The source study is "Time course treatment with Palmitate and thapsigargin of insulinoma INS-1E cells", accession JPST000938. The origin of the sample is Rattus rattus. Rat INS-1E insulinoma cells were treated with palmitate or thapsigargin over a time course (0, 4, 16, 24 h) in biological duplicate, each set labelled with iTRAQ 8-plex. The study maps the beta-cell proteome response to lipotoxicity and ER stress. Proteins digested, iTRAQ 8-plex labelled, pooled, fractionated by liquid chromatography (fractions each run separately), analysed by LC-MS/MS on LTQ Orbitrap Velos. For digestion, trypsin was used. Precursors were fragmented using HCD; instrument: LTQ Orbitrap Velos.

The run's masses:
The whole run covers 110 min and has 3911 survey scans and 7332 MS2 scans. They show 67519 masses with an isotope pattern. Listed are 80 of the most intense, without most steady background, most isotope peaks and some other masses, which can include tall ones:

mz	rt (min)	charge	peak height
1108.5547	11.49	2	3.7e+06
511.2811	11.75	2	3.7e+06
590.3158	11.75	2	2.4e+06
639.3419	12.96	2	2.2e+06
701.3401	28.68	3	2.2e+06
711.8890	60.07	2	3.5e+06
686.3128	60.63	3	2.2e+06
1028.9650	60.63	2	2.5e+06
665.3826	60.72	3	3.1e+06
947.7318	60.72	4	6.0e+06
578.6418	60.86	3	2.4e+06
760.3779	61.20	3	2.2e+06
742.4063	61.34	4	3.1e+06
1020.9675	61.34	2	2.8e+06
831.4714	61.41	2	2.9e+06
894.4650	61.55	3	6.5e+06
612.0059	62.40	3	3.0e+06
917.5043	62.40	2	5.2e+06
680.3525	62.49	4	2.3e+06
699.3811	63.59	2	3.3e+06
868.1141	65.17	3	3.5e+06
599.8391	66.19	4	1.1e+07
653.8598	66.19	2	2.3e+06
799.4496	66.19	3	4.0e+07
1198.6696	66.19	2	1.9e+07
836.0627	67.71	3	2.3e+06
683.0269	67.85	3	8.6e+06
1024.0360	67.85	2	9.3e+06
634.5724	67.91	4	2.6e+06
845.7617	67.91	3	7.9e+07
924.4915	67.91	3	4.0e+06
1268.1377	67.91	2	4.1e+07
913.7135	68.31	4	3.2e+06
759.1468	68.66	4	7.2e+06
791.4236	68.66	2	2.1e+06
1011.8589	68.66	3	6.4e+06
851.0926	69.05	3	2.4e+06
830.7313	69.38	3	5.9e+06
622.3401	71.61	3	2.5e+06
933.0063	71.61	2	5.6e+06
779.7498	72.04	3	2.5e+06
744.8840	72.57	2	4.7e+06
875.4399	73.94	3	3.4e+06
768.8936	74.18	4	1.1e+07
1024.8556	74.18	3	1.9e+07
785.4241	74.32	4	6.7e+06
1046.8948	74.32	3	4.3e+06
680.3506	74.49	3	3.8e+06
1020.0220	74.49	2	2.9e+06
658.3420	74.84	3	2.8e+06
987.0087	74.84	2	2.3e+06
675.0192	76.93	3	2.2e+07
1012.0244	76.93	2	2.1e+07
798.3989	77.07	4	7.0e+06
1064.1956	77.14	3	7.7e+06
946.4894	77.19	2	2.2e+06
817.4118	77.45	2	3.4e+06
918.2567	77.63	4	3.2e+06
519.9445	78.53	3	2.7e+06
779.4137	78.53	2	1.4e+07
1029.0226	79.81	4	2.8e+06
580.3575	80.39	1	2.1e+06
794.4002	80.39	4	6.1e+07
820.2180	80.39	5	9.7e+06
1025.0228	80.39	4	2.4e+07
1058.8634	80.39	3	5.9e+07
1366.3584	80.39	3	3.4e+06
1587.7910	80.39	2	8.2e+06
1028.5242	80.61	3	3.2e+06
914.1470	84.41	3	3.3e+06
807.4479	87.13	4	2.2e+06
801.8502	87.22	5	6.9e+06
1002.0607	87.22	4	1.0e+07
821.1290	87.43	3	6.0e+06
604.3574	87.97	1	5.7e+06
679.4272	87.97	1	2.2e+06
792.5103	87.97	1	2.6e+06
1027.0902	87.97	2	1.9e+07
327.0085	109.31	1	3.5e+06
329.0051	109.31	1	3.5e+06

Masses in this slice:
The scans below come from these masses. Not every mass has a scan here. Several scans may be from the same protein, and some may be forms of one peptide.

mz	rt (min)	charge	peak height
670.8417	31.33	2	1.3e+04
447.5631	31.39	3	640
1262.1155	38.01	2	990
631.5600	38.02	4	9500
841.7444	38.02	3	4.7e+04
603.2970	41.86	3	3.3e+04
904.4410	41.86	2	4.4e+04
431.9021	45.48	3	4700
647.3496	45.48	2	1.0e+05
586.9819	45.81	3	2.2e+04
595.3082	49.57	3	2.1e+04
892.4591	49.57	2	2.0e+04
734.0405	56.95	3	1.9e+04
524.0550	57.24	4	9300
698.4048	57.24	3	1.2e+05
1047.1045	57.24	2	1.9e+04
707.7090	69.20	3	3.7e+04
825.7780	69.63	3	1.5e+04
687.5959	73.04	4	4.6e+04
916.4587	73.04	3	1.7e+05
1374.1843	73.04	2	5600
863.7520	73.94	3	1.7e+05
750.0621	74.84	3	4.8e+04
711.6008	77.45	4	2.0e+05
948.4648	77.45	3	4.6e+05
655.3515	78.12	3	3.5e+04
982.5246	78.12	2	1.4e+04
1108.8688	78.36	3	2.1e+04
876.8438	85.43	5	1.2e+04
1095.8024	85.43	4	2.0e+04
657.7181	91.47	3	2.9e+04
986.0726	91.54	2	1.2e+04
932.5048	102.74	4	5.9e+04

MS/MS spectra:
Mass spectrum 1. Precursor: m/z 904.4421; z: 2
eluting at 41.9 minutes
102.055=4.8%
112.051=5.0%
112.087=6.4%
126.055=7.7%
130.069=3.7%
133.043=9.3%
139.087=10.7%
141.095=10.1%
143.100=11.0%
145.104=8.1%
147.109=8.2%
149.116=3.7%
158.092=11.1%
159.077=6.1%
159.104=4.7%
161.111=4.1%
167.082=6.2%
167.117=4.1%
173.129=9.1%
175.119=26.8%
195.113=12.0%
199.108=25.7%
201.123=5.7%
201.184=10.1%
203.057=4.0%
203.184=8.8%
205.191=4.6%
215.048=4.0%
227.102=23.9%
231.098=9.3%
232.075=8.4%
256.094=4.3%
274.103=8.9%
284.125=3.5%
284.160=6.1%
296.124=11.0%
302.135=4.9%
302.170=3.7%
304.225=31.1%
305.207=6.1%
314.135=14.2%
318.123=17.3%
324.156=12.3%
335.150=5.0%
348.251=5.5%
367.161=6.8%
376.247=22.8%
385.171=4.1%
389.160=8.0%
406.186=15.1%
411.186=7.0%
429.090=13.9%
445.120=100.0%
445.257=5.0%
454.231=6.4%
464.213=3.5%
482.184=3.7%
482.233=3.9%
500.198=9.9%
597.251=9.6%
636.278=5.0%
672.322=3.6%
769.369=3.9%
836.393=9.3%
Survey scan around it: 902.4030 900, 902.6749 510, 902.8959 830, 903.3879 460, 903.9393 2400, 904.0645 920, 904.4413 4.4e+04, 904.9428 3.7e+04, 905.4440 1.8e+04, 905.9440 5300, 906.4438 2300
Leading candidate: (+304.21)-APPESADSLTEAC(+57.02)R, probability 90%
From: Huntingtin interacting protein 1 (Hip1, A0ABK0LGQ7, Rattus norvegicus)
Explained peaks: 175.119 -> y1+; 335.150 -> y2+; 406.186 -> y3+; 636.278 -> y5+; 836.393 -> y7+; 376.247 -> b1+; 158.092 -> y1-NH3+; 318.123 -> y2-NH3+; 389.160 -> y3-NH3+; 348.251 -> a1+; 102.055 -> imm(E); 112.087 -> imm(R-NH3); 133.043 -> imm(C(cam)); 305.207 -> whole tag

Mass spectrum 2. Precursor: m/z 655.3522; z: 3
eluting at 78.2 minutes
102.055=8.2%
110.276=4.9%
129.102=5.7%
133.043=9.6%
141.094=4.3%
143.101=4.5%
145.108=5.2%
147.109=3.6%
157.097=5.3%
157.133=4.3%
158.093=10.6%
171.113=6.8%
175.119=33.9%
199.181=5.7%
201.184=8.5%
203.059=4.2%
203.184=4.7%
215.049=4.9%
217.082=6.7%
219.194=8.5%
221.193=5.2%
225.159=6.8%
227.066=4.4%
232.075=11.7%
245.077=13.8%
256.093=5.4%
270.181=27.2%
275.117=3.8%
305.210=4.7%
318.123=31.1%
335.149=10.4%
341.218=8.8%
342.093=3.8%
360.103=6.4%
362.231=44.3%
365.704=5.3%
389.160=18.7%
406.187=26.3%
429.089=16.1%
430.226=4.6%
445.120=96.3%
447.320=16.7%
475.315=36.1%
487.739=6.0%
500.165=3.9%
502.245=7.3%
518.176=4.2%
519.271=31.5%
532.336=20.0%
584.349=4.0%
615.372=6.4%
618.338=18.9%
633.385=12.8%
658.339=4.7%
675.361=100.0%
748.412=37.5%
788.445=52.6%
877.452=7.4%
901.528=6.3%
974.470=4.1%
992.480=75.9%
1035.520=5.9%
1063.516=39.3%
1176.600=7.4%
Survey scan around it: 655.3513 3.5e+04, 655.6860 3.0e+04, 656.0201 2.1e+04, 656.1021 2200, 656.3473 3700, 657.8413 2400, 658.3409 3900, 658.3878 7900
Leading candidate: (+304.21)-GLGTDEDAIIGVLAC(+57.02)R, probability 99%
From: Annexin A4 (Anxa4, P55260, Rattus norvegicus)
Explained peaks: 175.119 -> y1+; 335.149 -> y2+; 406.187 -> y3+; 519.271 -> y4+; 618.338 -> y5+; 675.361 -> y6+; 788.445 -> y7+; 901.528 -> y8+; 362.231 -> b1+; 475.315 -> b2+; 532.336 -> b3+; 633.385 -> b4+; 748.412 -> b5+; 877.452 -> b6+; 992.480 -> b7+; 1063.516 -> b8+; 1176.600 -> b9+; 158.093 -> y1-NH3+; 318.123 -> y2-NH3+; 389.160 -> y3-NH3+; 502.245 -> y4-NH3+; 658.339 -> y6-NH3+; 615.372 -> b4-H2O+; 974.470 -> b7-H2O+; 447.320 -> a2+; 1035.520 -> a8+; 129.102 -> internal GV-CO; 157.097 -> internal GV; 171.113 -> internal LG; 217.082 -> internal TD; 227.066 -> internal DE-H2O; 232.075 -> internal AC(+57.02); 245.077 -> internal DE; 270.181 -> internal IGV; 341.218 -> internal GVLA; 342.093 -> internal DED-H2O; 360.103 -> internal DED; 102.055 -> imm(E); 133.043 -> imm(C(cam)); 305.210 -> whole tag

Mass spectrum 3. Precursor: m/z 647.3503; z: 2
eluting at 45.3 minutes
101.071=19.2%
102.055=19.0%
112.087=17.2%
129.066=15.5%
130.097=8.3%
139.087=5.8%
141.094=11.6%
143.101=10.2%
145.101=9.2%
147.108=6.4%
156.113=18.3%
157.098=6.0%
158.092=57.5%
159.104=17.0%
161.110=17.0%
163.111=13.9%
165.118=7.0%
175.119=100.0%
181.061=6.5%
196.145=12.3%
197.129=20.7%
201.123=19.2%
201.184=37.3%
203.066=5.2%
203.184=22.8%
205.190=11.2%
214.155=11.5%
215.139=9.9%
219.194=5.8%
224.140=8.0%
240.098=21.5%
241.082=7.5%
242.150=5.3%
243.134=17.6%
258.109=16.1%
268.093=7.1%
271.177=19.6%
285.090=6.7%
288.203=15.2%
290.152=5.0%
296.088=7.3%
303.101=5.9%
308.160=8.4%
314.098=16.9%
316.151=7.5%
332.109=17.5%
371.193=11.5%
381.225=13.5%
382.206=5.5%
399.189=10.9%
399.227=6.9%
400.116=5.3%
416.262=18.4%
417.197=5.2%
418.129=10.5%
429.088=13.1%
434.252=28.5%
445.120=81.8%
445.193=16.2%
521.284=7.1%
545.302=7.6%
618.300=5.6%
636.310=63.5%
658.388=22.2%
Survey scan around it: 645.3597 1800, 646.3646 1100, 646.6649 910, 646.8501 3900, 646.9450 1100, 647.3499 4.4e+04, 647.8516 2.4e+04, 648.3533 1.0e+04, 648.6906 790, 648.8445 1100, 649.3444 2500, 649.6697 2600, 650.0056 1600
Leading candidate: (+304.21)-ESDIEQLR, probability 99%
From: Rho-associated protein kinase 1 (Rock1, Q63644, Rattus norvegicus)
Explained peaks: 175.119 -> y1+; 288.203 -> y2+; 416.262 -> y3+; 545.302 -> y4+; 658.388 -> y5+; 434.252 -> b1+; 521.284 -> b2+; 636.310 -> b3+; 158.092 -> y1-NH3+; 271.177 -> y2-NH3+; 399.227 -> y3-NH3+; 618.300 -> b3-H2O+; 316.151 -> internal SDI; 371.193 -> internal IEQ; 445.193 -> internal SDIE; 101.071 -> imm(Q); 102.055 -> imm(E); 112.087 -> imm(R-NH3)

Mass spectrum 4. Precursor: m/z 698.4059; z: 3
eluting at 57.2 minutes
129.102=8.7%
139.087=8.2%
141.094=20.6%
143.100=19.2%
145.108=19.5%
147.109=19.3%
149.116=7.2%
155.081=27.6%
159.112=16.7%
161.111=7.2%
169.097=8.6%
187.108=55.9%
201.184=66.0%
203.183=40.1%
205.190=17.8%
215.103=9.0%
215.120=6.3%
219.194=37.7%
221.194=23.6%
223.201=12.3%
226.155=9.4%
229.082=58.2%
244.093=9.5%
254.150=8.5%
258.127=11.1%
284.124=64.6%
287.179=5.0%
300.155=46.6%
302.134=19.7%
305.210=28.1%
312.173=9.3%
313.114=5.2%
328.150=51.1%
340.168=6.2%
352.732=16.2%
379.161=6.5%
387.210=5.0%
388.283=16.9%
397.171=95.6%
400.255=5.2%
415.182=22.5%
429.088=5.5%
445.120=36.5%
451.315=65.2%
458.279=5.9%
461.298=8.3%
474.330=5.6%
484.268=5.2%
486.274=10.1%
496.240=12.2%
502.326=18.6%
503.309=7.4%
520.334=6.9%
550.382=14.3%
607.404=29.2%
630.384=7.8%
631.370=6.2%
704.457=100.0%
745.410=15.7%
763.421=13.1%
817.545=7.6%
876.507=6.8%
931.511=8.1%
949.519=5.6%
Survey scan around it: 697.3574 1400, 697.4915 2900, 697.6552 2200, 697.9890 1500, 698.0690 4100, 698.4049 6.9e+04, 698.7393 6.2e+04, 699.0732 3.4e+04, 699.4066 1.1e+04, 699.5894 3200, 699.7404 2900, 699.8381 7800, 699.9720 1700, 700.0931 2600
Leading candidate: (+42.01)-ADVSVDQSK(+304.21)LPGVK(+304.21), probability 99%
From: Coiled-coil domain-containing protein 50 (Ccdc50, Q810U0, Rattus norvegicus)
Explained peaks: 451.315 -> y1+; 550.382 -> y2+; 607.404 -> y3+; 704.457 -> y4+; 352.732 -> y4++; 817.545 -> y5+; 229.082 -> b2+; 328.150 -> b3+; 415.182 -> b4+; 397.171 -> b4-H2O+; 496.240 -> b5-H2O+; 763.421 -> b12-H2O++; 300.155 -> a3+; 155.081 -> internal PG; 159.112 -> internal VS-CO; 169.097 -> internal VS-H2O; 187.108 -> internal VS; 215.103 -> internal DV; 244.093 -> internal DQ; 254.150 -> internal PGV; 284.124 -> internal DVS-H2O; 302.134 -> internal DVS; 502.326 -> internal SK(+304.21)-H2O; 520.334 -> internal SK(+304.21); 305.210 -> whole tag

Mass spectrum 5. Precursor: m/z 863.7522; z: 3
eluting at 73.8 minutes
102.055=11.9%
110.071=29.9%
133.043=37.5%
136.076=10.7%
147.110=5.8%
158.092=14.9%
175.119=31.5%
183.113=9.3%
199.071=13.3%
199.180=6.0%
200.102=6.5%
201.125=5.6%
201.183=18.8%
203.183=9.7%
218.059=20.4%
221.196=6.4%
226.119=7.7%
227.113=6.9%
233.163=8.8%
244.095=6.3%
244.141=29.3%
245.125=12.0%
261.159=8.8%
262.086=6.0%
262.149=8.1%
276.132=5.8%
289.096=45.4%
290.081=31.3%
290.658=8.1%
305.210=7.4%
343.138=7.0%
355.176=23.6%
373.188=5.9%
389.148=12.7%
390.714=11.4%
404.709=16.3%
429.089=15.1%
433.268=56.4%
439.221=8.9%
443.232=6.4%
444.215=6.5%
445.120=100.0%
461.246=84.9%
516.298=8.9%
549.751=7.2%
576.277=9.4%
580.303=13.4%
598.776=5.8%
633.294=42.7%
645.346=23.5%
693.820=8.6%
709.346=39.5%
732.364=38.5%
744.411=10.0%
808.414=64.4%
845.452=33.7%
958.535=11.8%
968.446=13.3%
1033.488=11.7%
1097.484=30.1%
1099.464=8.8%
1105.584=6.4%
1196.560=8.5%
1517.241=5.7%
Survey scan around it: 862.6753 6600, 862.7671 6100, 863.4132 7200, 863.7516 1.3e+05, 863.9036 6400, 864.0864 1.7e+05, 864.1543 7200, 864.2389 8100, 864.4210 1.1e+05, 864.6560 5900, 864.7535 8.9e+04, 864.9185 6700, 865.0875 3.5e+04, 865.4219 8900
Leading candidate: (+304.21)-QM(+15.99)EVC(+57.02)EVC(+57.02)GAFLIVGDAQSR, probability 99%
From: Luc7-like protein (Luc7l3, D3ZFB2, Rattus norvegicus)
Explained peaks: 175.119 -> y1+; 262.149 -> y2+; 461.246 -> y4+; 576.277 -> y5+; 633.294 -> y6+; 732.364 -> y7+; 845.452 -> y8+; 958.535 -> y9+; 1105.584 -> y10+; 433.268 -> b1+; 580.303 -> b2+; 709.346 -> b3+; 808.414 -> b4+; 968.446 -> b5+; 1097.484 -> b6+; 1196.560 -> b7+; 158.092 -> y1-NH3+; 244.141 -> y2-H2O+; 245.125 -> y2-NH3+; 373.188 -> y3-NH3+; 443.232 -> y4-H2O+; 444.215 -> y4-NH3+; 645.346 -> b3-CH4SO+; 744.411 -> b4-CH4SO+; 1033.488 -> b6-CH4SO+; 200.102 -> internal AQ; 218.059 -> internal C(+57.02)G; 233.163 -> internal FL-CO; 244.095 -> internal GDA; 261.159 -> internal FL; 262.086 -> internal C(+57.02)E-CO; 276.132 -> internal GAF; 289.096 -> internal C(+57.02)GA; 290.081 -> internal C(+57.02)E; 389.148 -> internal EVC(+57.02); 102.055 -> imm(E); 133.043 -> imm(C(cam)); 305.210 -> whole tag

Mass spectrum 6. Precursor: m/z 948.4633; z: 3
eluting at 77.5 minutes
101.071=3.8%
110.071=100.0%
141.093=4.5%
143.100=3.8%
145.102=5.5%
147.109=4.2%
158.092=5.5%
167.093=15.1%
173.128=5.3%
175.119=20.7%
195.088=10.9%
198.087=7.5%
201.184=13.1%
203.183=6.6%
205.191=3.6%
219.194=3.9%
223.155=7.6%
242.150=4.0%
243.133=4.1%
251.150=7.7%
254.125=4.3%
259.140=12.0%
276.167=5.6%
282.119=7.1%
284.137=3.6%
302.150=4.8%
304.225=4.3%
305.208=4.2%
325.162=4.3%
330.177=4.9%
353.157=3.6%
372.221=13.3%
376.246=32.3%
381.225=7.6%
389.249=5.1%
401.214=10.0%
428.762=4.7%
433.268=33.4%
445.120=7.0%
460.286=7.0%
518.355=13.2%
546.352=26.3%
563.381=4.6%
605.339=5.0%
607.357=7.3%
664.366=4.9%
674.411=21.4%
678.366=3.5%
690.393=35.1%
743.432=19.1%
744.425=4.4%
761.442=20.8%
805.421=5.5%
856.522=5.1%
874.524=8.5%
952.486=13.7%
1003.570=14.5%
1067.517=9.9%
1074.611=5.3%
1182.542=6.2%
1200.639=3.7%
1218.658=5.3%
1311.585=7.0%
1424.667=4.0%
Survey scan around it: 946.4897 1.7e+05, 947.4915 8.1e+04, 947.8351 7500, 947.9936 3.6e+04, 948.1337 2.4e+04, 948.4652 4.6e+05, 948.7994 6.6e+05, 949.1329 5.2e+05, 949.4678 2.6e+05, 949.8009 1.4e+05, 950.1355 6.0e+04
Leading candidate: (+304.21)-AGLQSLEASGHLEDDFDM(+15.99)FALTR, probability 99%
From: Target of myb1 homolog (Chicken), isoform CRA_a (Tom1, A6JY95, Rattus norvegicus)
Explained peaks: 175.119 -> y1+; 276.167 -> y2+; 389.249 -> y3+; 460.286 -> y4+; 607.357 -> y5+; 376.246 -> b1+; 433.268 -> b2+; 546.352 -> b3+; 674.411 -> b4+; 761.442 -> b5+; 874.524 -> b6+; 1003.570 -> b7+; 1074.611 -> b8+; 1218.658 -> b10+; 678.366 -> b11++; 158.092 -> y1-NH3+; 259.140 -> y2-NH3+; 372.221 -> y3-NH3+; 690.393 -> y6-CH4SO+; 805.421 -> y7-CH4SO+; 952.486 -> y8-CH4SO+; 1067.517 -> y9-CH4SO+; 1182.542 -> y10-CH4SO+; 1311.585 -> y11-CH4SO+; 1424.667 -> y12-CH4SO+; 743.432 -> b5-H2O+; 744.425 -> b5-NH3+; 856.522 -> b6-H2O+; 1200.639 -> b10-H2O+; 518.355 -> a3+; 167.093 -> internal GH-CO; 195.088 -> internal GH; 223.155 -> internal HL-CO; 242.150 -> internal LQ; 243.133 -> internal LE; 251.150 -> internal HL; 282.119 -> internal SGH; 353.157 -> internal ASGH; 101.071 -> imm(Q); 110.071 -> imm(H); 305.208 -> whole tag

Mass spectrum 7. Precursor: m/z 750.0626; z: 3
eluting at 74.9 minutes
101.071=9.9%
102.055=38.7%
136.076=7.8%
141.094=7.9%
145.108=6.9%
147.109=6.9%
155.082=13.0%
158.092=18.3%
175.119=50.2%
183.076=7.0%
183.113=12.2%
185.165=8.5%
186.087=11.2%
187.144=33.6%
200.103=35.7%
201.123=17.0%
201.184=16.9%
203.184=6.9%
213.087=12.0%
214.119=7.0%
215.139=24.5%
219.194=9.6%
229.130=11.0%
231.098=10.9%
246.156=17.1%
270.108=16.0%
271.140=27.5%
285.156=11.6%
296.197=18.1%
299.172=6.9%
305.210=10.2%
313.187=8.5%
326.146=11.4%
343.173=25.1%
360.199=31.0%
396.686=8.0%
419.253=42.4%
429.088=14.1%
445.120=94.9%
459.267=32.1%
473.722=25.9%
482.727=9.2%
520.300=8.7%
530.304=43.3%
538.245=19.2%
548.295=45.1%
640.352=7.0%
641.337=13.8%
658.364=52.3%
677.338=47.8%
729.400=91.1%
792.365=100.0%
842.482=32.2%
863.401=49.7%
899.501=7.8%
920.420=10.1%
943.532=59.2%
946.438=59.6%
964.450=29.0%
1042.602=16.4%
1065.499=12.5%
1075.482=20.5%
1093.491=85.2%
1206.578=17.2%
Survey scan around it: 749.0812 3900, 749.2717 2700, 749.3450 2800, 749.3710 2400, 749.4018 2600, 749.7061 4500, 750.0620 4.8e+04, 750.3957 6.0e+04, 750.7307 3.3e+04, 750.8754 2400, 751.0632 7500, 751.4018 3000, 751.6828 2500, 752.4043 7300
Leading candidate: (+304.21)-NEEDATELVTLAQAVNAR, probability 99%
From: Ubiquitin-like modifier-activating enzyme 1 (Uba1, Q5U300, Rattus norvegicus)
Explained peaks: 175.119 -> y1+; 246.156 -> y2+; 360.199 -> y3+; 459.267 -> y4+; 530.304 -> y5+; 658.364 -> y6+; 729.400 -> y7+; 842.482 -> y8+; 943.532 -> y9+; 1042.602 -> y10+; 419.253 -> b1+; 548.295 -> b2+; 677.338 -> b3+; 792.365 -> b4+; 863.401 -> b5+; 964.450 -> b6+; 1093.491 -> b7+; 1206.578 -> b8+; 158.092 -> y1-NH3+; 229.130 -> y2-NH3+; 343.173 -> y3-NH3+; 641.337 -> y6-NH3+; 946.438 -> b6-H2O+; 1075.482 -> b7-H2O+; 520.300 -> a2+; 1065.499 -> a7+; 183.113 -> internal VT-H2O; 186.087 -> internal NA; 187.144 -> internal TL-CO; 200.103 -> internal AQ; 201.123 -> internal VT; 213.087 -> internal TE-H2O; 214.119 -> internal VN; 215.139 -> internal TL; 231.098 -> internal TE; 271.140 -> internal AQA; 285.156 -> internal AVN; 299.172 -> internal QAV; 313.187 -> internal LAQ; 101.071 -> imm(Q); 102.055 -> imm(E); 305.210 -> whole tag

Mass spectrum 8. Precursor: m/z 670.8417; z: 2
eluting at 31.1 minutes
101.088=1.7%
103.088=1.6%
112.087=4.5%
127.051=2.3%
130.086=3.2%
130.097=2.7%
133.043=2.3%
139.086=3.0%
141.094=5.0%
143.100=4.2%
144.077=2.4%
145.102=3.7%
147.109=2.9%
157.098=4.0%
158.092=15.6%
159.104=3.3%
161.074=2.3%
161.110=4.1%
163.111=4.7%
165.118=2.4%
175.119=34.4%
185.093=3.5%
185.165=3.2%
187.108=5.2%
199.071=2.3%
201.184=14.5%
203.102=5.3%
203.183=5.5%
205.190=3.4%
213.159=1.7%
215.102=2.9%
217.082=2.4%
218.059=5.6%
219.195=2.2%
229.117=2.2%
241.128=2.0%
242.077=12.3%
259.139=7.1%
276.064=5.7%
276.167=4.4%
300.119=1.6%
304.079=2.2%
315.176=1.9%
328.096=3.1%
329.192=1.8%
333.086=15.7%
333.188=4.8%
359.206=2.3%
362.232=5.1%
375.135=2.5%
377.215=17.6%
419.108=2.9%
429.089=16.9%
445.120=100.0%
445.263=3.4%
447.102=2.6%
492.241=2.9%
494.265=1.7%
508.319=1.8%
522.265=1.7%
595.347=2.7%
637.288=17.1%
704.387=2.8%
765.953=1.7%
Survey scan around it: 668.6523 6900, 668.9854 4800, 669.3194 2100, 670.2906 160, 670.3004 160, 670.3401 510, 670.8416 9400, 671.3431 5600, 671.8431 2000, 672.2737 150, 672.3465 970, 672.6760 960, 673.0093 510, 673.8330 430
Leading candidate: (+304.21)-GC(+57.02)DVLDTTR, probability 99%
From: Ring finger protein 213 (Rnf213, A0A8I6AKP6, Rattus norvegicus)
Explained peaks: 175.119 -> y1+; 276.167 -> y2+; 377.215 -> y3+; 492.241 -> y4+; 704.387 -> y6+; 362.232 -> b1+; 522.265 -> b2+; 637.288 -> b3+; 158.092 -> y1-NH3+; 259.139 -> y2-NH3+; 359.206 -> y3-H2O+; 494.265 -> a2+; 375.135 -> internal C(+57.02)DV; 112.087 -> imm(R-NH3); 133.043 -> imm(C(cam))

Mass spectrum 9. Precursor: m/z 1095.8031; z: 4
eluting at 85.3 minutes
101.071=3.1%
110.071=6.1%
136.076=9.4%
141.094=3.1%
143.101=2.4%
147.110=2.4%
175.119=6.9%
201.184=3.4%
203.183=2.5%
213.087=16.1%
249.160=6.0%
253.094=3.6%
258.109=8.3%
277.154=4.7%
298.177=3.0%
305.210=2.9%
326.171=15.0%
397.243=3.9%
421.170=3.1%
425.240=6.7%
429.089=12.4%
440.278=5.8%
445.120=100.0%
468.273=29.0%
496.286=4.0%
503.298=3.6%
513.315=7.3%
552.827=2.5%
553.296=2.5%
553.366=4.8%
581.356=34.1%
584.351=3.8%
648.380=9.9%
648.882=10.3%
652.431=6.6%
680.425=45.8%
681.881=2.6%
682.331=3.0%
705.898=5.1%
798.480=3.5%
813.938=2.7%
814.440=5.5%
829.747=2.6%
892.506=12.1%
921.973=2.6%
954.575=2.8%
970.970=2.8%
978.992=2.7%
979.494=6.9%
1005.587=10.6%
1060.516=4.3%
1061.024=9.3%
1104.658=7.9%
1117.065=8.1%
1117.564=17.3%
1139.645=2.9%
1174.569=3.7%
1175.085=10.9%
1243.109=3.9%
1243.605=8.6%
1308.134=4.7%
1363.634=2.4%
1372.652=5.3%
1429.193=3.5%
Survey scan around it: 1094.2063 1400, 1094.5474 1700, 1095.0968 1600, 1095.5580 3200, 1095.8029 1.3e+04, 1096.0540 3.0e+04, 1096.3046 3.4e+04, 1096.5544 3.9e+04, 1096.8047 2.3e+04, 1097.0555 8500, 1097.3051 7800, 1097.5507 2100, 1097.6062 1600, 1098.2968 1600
Leading candidate: (+304.21)-YLVPDLVQEYIEEHDLYNSESEDRNAGVTLAPLQR, probability 99%
From: Nicotinamide-nucleotide adenylyltransferase (Nmnat1, A0A8I6ANE3, Rattus norvegicus)
Explained peaks: 175.119 -> y1+; 513.315 -> y4+; 584.351 -> y5+; 798.480 -> y7+; 954.575 -> y9+; 1139.645 -> y11+; 648.380 -> y12++; 705.898 -> y13++; 813.938 -> y15++; 921.973 -> y17++; 978.992 -> y18++; 1060.516 -> y19++; 1117.065 -> y20++; 1174.569 -> y21++; 1243.109 -> y22++; 468.273 -> b1+; 581.356 -> b2+; 680.425 -> b3+; 892.506 -> b5+; 1005.587 -> b6+; 1104.658 -> b7+; 496.286 -> y4-NH3+; 1363.634 -> y24-NH3++; 440.278 -> a1+; 553.366 -> a2+; 652.431 -> a3+; 213.087 -> internal PD; 249.160 -> internal YI-CO; 253.094 -> internal HD; 258.109 -> internal QE; 277.154 -> internal YI; 326.171 -> internal PDL; 421.170 -> internal QEY; 425.240 -> internal LVPD; 553.296 -> internal PDLVQ; 682.331 -> internal PDLVQE; 101.071 -> imm(Q); 110.071 -> imm(H); 136.076 -> imm(Y); 305.210 -> whole tag; 648.882 -> y12++ isotope; 1061.024 -> y19++ isotope; 1117.564 -> y20++ isotope; 1243.605 -> y22++ isotope

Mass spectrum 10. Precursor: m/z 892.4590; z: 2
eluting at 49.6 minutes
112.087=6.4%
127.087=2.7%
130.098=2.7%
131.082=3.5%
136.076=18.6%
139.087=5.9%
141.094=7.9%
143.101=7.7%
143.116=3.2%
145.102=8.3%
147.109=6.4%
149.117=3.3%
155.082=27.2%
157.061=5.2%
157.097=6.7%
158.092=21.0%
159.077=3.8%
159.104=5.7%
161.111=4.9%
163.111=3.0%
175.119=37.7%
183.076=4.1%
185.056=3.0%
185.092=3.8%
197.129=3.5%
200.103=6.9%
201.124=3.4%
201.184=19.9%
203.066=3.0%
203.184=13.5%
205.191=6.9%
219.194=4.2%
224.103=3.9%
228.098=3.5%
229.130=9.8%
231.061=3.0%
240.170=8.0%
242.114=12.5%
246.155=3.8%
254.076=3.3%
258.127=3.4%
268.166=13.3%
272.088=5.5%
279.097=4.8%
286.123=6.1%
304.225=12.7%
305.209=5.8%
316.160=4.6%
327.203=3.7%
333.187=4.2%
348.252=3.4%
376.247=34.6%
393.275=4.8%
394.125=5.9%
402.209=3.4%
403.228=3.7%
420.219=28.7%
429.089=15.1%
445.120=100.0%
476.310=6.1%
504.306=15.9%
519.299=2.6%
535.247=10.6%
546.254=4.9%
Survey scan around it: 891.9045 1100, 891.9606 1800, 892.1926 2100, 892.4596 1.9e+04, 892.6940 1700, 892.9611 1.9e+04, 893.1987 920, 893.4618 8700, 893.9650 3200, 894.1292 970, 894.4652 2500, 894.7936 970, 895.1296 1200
Leading candidate: (+304.21)-AQLSPGIYDDSSAR, probability 99%
From: Nuclear receptor co-repressor 1 (Ncor1, A0ABK0M011, Rattus norvegicus)
Explained peaks: 175.119 -> y1+; 246.155 -> y2+; 333.187 -> y3+; 420.219 -> y4+; 535.247 -> y5+; 376.247 -> b1+; 504.306 -> b2+; 158.092 -> y1-NH3+; 229.130 -> y2-NH3+; 316.160 -> y3-NH3+; 402.209 -> y4-H2O+; 348.252 -> a1+; 476.310 -> a2+; 224.103 -> internal SPG-H2O; 242.114 -> internal SPG; 268.166 -> internal PGI; 394.125 -> internal YDD; 546.254 -> internal PGIYD; 112.087 -> imm(R-NH3); 136.076 -> imm(Y); 305.209 -> whole tag

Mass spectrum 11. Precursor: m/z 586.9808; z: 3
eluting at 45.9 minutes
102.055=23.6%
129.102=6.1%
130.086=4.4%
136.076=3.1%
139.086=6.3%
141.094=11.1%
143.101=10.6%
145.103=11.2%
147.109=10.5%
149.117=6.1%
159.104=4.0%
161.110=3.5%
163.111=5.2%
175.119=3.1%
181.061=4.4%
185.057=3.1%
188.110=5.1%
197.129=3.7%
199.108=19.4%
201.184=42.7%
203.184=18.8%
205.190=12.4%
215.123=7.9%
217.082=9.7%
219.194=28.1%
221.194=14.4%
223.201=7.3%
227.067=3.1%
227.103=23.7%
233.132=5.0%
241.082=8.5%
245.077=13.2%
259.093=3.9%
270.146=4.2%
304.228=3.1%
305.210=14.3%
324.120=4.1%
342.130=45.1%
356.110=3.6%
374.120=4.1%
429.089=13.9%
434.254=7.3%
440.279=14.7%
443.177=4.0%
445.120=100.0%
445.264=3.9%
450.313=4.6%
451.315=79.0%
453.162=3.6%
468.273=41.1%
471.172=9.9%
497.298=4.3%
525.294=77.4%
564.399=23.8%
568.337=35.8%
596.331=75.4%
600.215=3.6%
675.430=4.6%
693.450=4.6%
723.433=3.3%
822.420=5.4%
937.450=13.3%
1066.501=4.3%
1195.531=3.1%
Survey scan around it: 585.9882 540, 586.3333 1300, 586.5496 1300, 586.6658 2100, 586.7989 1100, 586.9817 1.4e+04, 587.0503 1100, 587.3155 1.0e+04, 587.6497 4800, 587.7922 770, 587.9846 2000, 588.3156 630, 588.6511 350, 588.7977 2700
Leading candidate: (+304.21)-YGAPEDEELK(+304.21), probability 99%
From: Tubulin-specific chaperone E (Tbce, Q5FVQ9, Rattus norvegicus)
Explained peaks: 451.315 -> y1+; 564.399 -> y2+; 468.273 -> b1+; 525.294 -> b2+; 596.331 -> b3+; 822.420 -> b5+; 937.450 -> b6+; 1066.501 -> b7+; 1195.531 -> b8+; 675.430 -> y3-H2O+; 440.279 -> a1+; 497.298 -> a2+; 568.337 -> a3+; 199.108 -> internal PE-CO; 217.082 -> internal ED-CO; 227.067 -> internal ED-H2O; 227.103 -> internal PE; 241.082 -> internal EE-H2O; 245.077 -> internal ED; 259.093 -> internal EE; 324.120 -> internal PED-H2O; 342.130 -> internal PED; 356.110 -> internal EDE-H2O; 374.120 -> internal EDE; 471.172 -> internal PEDE; 600.215 -> internal PEDEE; 102.055 -> imm(E); 136.076 -> imm(Y); 305.210 -> whole tag

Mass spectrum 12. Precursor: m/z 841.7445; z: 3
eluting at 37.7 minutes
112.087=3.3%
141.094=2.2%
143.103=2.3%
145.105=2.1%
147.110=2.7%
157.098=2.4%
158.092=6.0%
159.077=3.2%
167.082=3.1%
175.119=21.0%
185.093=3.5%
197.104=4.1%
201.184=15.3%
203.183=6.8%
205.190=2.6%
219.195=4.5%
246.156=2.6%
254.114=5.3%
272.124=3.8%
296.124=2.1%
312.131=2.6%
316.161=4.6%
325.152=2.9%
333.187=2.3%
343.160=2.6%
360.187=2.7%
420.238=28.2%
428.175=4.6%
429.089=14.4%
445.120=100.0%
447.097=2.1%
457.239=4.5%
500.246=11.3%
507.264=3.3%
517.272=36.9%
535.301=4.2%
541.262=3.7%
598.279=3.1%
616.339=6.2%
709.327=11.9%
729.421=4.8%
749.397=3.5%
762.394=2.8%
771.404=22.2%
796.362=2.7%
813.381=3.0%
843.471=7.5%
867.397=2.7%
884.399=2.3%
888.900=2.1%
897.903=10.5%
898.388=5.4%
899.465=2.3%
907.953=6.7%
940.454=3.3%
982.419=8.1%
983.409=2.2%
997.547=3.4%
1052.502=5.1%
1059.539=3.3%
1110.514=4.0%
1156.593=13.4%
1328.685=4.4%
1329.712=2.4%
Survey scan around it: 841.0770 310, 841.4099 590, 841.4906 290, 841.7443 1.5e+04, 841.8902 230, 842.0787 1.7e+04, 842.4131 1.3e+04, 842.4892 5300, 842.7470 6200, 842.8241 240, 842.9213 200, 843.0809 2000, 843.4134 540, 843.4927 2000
Leading candidate: (+304.21)-DSSDSADGRATPSENLVPSSAR, probability 99%
From: Cleavage and polyadenylation specificity factor subunit 7 (Cpsf7, Q5XI29, Rattus norvegicus)
Explained peaks: 175.119 -> y1+; 246.156 -> y2+; 333.187 -> y3+; 517.272 -> y5+; 616.339 -> y6+; 729.421 -> y7+; 843.471 -> y8+; 1059.539 -> y10+; 1156.593 -> y11+; 1328.685 -> y13+; 771.404 -> y15++; 907.953 -> y18++; 420.238 -> b1+; 507.264 -> b2+; 709.327 -> b4+; 796.362 -> b5+; 867.397 -> b6+; 982.419 -> b7+; 598.279 -> b9++; 897.903 -> b15++; 1052.502 -> b18++; 158.092 -> y1-NH3+; 316.161 -> y3-NH3+; 500.246 -> y5-NH3+; 762.394 -> y15-H2O++; 888.900 -> b15-H2O++; 157.098 -> internal PS-CO; 159.077 -> internal SA; 167.082 -> internal PS-H2O; 185.093 -> internal PS; 254.114 -> internal PSS-H2O; 272.124 -> internal PSS; 343.160 -> internal PSSA; 428.175 -> internal PSEN; 541.262 -> internal PSENL; 112.087 -> imm(R-NH3); 983.409 -> b7+ isotope

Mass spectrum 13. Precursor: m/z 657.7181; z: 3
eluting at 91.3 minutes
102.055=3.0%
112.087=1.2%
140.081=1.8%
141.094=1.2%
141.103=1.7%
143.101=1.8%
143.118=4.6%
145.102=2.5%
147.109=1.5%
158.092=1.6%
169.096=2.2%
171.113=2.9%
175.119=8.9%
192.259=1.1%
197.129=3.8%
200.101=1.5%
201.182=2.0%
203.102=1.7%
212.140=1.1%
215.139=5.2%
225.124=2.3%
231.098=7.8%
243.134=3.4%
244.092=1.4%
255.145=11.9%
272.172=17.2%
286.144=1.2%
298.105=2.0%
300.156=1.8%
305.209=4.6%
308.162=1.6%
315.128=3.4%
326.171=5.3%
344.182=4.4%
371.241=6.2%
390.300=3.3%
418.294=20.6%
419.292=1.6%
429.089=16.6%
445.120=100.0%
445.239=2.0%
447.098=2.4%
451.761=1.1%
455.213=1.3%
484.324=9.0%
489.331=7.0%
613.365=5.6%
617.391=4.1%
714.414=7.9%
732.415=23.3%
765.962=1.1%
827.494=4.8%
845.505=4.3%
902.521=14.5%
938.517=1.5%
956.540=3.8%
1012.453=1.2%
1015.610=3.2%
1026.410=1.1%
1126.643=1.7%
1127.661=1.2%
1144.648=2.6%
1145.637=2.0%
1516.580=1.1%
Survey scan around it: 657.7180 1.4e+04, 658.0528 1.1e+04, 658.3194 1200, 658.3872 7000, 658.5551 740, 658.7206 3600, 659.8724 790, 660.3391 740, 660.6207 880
Leading candidate: (+304.21)-IAQDLGLELTELVPR, probability 99%
From: Protocadherin alpha 12 (Pcdha12, Q767I0, Rattus norvegicus)
Explained peaks: 175.119 -> y1+; 272.172 -> y2+; 371.241 -> y3+; 484.324 -> y4+; 613.365 -> y5+; 714.414 -> y6+; 827.494 -> y7+; 956.540 -> y8+; 1126.643 -> y10+; 418.294 -> b1+; 489.331 -> b2+; 617.391 -> b3+; 732.415 -> b4+; 845.505 -> b5+; 902.521 -> b6+; 1015.610 -> b7+; 1144.648 -> b8+; 158.092 -> y1-NH3+; 255.145 -> y2-NH3+; 938.517 -> y8-H2O+; 390.300 -> a1+; 143.118 -> internal LG-CO; 171.113 -> internal LG; 197.129 -> internal VP; 200.101 -> internal AQ; 203.102 -> internal TE-CO; 215.139 -> internal LT; 225.124 -> internal LE-H2O; 231.098 -> internal TE; 243.134 -> internal LE; 244.092 -> internal QD; 286.144 -> internal DLG; 300.156 -> internal GLE; 315.128 -> internal AQD; 326.171 -> internal ELT-H2O; 344.182 -> internal ELT; 102.055 -> imm(E); 112.087 -> imm(R-NH3); 305.209 -> whole tag; 419.292 -> b1+ isotope; 1127.661 -> y10+ isotope; 1145.637 -> b8+ isotope

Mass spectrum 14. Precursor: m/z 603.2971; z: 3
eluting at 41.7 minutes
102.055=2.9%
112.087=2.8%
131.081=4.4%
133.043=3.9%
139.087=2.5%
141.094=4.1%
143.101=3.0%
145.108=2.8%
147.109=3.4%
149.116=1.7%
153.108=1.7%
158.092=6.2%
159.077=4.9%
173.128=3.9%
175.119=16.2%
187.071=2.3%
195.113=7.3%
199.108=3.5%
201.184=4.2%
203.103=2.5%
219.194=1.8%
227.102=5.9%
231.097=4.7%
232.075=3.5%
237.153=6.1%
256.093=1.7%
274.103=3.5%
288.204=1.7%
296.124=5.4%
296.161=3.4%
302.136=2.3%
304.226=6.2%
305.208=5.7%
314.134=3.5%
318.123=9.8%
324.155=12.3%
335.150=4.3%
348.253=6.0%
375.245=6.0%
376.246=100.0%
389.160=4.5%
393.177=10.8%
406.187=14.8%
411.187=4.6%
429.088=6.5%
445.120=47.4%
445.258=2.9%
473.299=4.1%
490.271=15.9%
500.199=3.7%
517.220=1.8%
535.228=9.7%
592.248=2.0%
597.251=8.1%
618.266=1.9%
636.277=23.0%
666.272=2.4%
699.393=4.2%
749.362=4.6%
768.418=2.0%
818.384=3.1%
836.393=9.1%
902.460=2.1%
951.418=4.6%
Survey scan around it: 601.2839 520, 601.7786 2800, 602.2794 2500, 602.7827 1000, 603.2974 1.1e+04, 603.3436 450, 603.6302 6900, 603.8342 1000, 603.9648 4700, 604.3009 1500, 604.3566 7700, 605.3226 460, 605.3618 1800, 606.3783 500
The same neutral mass as scan 1, at another charge and at about the same time. The peaks in common include that scan's b1+, y1+, y2+, y3+, y5+ and y7+.
Leading candidate: (+304.21)-APPESADSLTEAC(+57.02)R, probability 99%
From: Huntingtin interacting protein 1 (Hip1, A0ABK0LGQ7, Rattus norvegicus)
Explained peaks: 175.119 -> y1+; 335.150 -> y2+; 406.187 -> y3+; 535.228 -> y4+; 636.277 -> y5+; 749.362 -> y6+; 836.393 -> y7+; 951.418 -> y8+; 376.246 -> b1+; 473.299 -> b2+; 699.393 -> b4+; 158.092 -> y1-NH3+; 318.123 -> y2-NH3+; 389.160 -> y3-NH3+; 517.220 -> y4-H2O+; 618.266 -> y5-H2O+; 818.384 -> y7-H2O+; 768.418 -> b5-H2O+; 348.253 -> a1+; 131.081 -> internal SA-CO; 159.077 -> internal SA; 187.071 -> internal AD; 195.113 -> internal PP; 199.108 -> internal PE-CO; 203.103 -> internal TE-CO; 227.102 -> internal PE; 231.097 -> internal TE; 232.075 -> internal AC(+57.02); 256.093 -> internal SAD-H2O; 274.103 -> internal SAD; 296.124 -> internal PES-H2O; 302.136 -> internal TEA; 314.134 -> internal PES; 324.155 -> internal PPE; 411.187 -> internal PPES; 500.199 -> internal PESAD; 597.251 -> internal PPESAD; 102.055 -> imm(E); 112.087 -> imm(R-NH3); 133.043 -> imm(C(cam)); 305.208 -> whole tag

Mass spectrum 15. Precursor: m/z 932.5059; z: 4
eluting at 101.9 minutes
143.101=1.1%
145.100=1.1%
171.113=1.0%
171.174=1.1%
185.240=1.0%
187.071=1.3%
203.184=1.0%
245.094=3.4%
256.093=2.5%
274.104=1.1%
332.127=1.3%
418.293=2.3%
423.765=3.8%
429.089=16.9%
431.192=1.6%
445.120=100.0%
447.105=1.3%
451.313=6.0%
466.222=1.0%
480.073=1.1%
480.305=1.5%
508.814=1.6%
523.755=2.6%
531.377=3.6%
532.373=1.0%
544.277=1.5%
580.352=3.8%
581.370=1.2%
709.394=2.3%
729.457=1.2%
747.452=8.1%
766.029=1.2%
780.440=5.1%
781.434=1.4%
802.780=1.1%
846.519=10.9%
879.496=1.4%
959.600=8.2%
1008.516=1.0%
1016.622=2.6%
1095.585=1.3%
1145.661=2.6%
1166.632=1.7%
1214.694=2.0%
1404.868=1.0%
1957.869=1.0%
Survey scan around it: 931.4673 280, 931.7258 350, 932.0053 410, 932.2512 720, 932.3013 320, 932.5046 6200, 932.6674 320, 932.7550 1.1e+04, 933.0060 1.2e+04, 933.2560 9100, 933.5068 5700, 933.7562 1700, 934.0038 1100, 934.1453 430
Leading candidate: (+304.21)-LISEVIGESLGIPM(+15.99)SVLM(+15.99)GANIASEVAEEK(+304.21), probability 99%
From: Glycerol-3-phosphate dehydrogenase [NAD(+)], cytoplasmic (Gpd1, O35077, Rattus norvegicus)
Explained peaks: 451.313 -> y1+; 580.352 -> y2+; 709.394 -> y3+; 780.440 -> y4+; 879.496 -> y5+; 1095.585 -> y7+; 1166.632 -> y8+; 418.293 -> b1+; 531.377 -> b2+; 747.452 -> b4+; 846.519 -> b5+; 959.600 -> b6+; 1016.622 -> b7+; 1145.661 -> b8+; 729.457 -> b4-H2O+; 1214.694 -> b9-H2O+; 256.093 -> internal GES-H2O; 274.104 -> internal GES; 332.127 -> internal PM(+15.99)S; 431.192 -> internal PM(+15.99)SV; 544.277 -> internal PM(+15.99)SVL; 532.373 -> b2+ isotope; 781.434 -> y4+ isotope

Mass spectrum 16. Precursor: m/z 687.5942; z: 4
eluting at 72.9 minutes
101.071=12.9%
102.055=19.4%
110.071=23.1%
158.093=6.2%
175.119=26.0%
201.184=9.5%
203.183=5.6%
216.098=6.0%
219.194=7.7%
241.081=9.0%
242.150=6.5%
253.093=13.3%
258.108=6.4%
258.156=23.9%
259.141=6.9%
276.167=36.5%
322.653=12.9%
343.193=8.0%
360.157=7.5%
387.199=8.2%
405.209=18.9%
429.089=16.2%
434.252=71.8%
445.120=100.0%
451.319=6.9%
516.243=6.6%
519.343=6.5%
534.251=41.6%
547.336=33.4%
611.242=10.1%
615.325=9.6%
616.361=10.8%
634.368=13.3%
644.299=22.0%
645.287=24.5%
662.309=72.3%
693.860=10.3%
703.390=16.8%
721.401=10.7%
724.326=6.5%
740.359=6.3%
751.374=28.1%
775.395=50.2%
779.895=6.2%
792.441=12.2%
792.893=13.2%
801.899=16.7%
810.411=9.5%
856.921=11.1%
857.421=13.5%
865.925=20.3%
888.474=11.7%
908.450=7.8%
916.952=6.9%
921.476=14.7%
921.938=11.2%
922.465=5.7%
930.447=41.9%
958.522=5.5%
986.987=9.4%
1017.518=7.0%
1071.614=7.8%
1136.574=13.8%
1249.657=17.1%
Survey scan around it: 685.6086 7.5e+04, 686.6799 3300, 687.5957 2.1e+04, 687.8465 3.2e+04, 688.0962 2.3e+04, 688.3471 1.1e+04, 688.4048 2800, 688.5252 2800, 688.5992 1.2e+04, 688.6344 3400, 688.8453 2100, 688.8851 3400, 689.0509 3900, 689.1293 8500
Leading candidate: (+304.21)-ELSSAESQLHDTQELLQEETR, probability 99%
From: Myosin heavy chain 14 (Myh14, A0A8I6A9A3, Rattus norvegicus)
Explained peaks: 175.119 -> y1+; 276.167 -> y2+; 405.209 -> y3+; 534.251 -> y4+; 662.309 -> y5+; 775.395 -> y6+; 888.474 -> y7+; 1017.518 -> y8+; 434.252 -> b1+; 547.336 -> b2+; 634.368 -> b3+; 721.401 -> b4+; 792.441 -> b5+; 921.476 -> b6+; 1136.574 -> b8+; 1249.657 -> b9+; 693.860 -> b10++; 751.374 -> b11++; 801.899 -> b12++; 865.925 -> b13++; 930.447 -> b14++; 986.987 -> b15++; 158.093 -> y1-NH3+; 258.156 -> y2-H2O+; 259.141 -> y2-NH3+; 387.199 -> y3-H2O+; 516.243 -> y4-H2O+; 644.299 -> y5-H2O+; 645.287 -> y5-NH3+; 322.653 -> y5-H2O++; 616.361 -> b3-H2O+; 703.390 -> b4-H2O+; 792.893 -> b12-H2O++; 856.921 -> b13-H2O++; 857.421 -> b13-NH3++; 921.938 -> b14-NH3++; 519.343 -> a2+; 216.098 -> internal SQ; 242.150 -> internal QL; 253.093 -> internal HD; 258.108 -> internal QE; 101.071 -> imm(Q); 102.055 -> imm(E); 110.071 -> imm(H); 922.465 -> b6+ isotope

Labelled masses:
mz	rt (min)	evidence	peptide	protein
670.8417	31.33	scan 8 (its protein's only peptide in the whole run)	(+304.21)-GC(+57.02)DVLDTTR	Rnf213 (rests on one peptide)
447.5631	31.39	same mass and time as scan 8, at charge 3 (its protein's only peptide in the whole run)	(+304.21)-GC(+57.02)DVLDTTR	Rnf213 (rests on one peptide)
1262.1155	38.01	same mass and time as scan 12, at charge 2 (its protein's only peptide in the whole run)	(+304.21)-DSSDSADGRATPSENLVPSSAR	Cpsf7 (rests on one peptide)
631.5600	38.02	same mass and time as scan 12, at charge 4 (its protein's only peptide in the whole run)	(+304.21)-DSSDSADGRATPSENLVPSSAR	Cpsf7 (rests on one peptide)
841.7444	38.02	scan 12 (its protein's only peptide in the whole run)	(+304.21)-DSSDSADGRATPSENLVPSSAR	Cpsf7 (rests on one peptide)
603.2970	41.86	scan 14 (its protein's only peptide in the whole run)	(+304.21)-APPESADSLTEAC(+57.02)R	Hip1 (rests on one peptide)
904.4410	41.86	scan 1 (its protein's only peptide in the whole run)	(+304.21)-APPESADSLTEAC(+57.02)R	Hip1 (rests on one peptide)
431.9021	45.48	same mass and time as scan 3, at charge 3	(+304.21)-ESDIEQLR	Rock1
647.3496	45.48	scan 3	(+304.21)-ESDIEQLR	Rock1
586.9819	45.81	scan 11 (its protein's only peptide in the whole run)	(+304.21)-YGAPEDEELK(+304.21)	Tbce (rests on one peptide)
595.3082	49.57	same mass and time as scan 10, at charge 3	(+304.21)-AQLSPGIYDDSSAR	Ncor1
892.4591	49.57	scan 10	(+304.21)-AQLSPGIYDDSSAR	Ncor1
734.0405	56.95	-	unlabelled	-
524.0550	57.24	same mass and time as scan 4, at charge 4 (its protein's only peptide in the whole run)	(+42.01)-ADVSVDQSK(+304.21)LPGVK(+304.21)	Ccdc50 (rests on one peptide)
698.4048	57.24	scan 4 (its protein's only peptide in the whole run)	(+42.01)-ADVSVDQSK(+304.21)LPGVK(+304.21)	Ccdc50 (rests on one peptide)
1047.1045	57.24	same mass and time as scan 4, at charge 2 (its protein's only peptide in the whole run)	(+42.01)-ADVSVDQSK(+304.21)LPGVK(+304.21)	Ccdc50 (rests on one peptide)
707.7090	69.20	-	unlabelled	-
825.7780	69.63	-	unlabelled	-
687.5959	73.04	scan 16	(+304.21)-ELSSAESQLHDTQELLQEETR	Myh14
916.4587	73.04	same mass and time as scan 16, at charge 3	(+304.21)-ELSSAESQLHDTQELLQEETR	Myh14
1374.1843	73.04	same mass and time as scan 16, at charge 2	(+304.21)-ELSSAESQLHDTQELLQEETR	Myh14
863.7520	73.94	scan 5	(+304.21)-QM(+15.99)EVC(+57.02)EVC(+57.02)GAFLIVGDAQSR	Luc7l3
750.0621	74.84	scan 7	(+304.21)-NEEDATELVTLAQAVNAR	Uba1
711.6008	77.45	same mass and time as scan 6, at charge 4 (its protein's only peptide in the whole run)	(+304.21)-AGLQSLEASGHLEDDFDM(+15.99)FALTR	Tom1 (rests on one peptide)
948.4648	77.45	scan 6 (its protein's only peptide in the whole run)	(+304.21)-AGLQSLEASGHLEDDFDM(+15.99)FALTR	Tom1 (rests on one peptide)
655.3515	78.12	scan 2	(+304.21)-GLGTDEDAIIGVLAC(+57.02)R	Anxa4
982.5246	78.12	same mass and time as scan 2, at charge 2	(+304.21)-GLGTDEDAIIGVLAC(+57.02)R	Anxa4
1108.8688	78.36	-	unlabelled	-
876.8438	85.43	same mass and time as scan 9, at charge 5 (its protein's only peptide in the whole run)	(+304.21)-YLVPDLVQEYIEEHDLYNSESEDRNAGVTLAPLQR	Nmnat1 (rests on one peptide)
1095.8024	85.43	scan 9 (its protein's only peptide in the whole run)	(+304.21)-YLVPDLVQEYIEEHDLYNSESEDRNAGVTLAPLQR	Nmnat1 (rests on one peptide)
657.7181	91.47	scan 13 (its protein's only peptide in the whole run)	(+304.21)-IAQDLGLELTELVPR	Pcdha12 (rests on one peptide)
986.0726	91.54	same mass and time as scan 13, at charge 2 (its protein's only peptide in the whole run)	(+304.21)-IAQDLGLELTELVPR	Pcdha12 (rests on one peptide)
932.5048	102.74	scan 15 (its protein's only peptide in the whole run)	(+304.21)-LISEVIGESLGIPM(+15.99)SVLM(+15.99)GANIASEVAEEK(+304.21)	Gpd1 (rests on one peptide)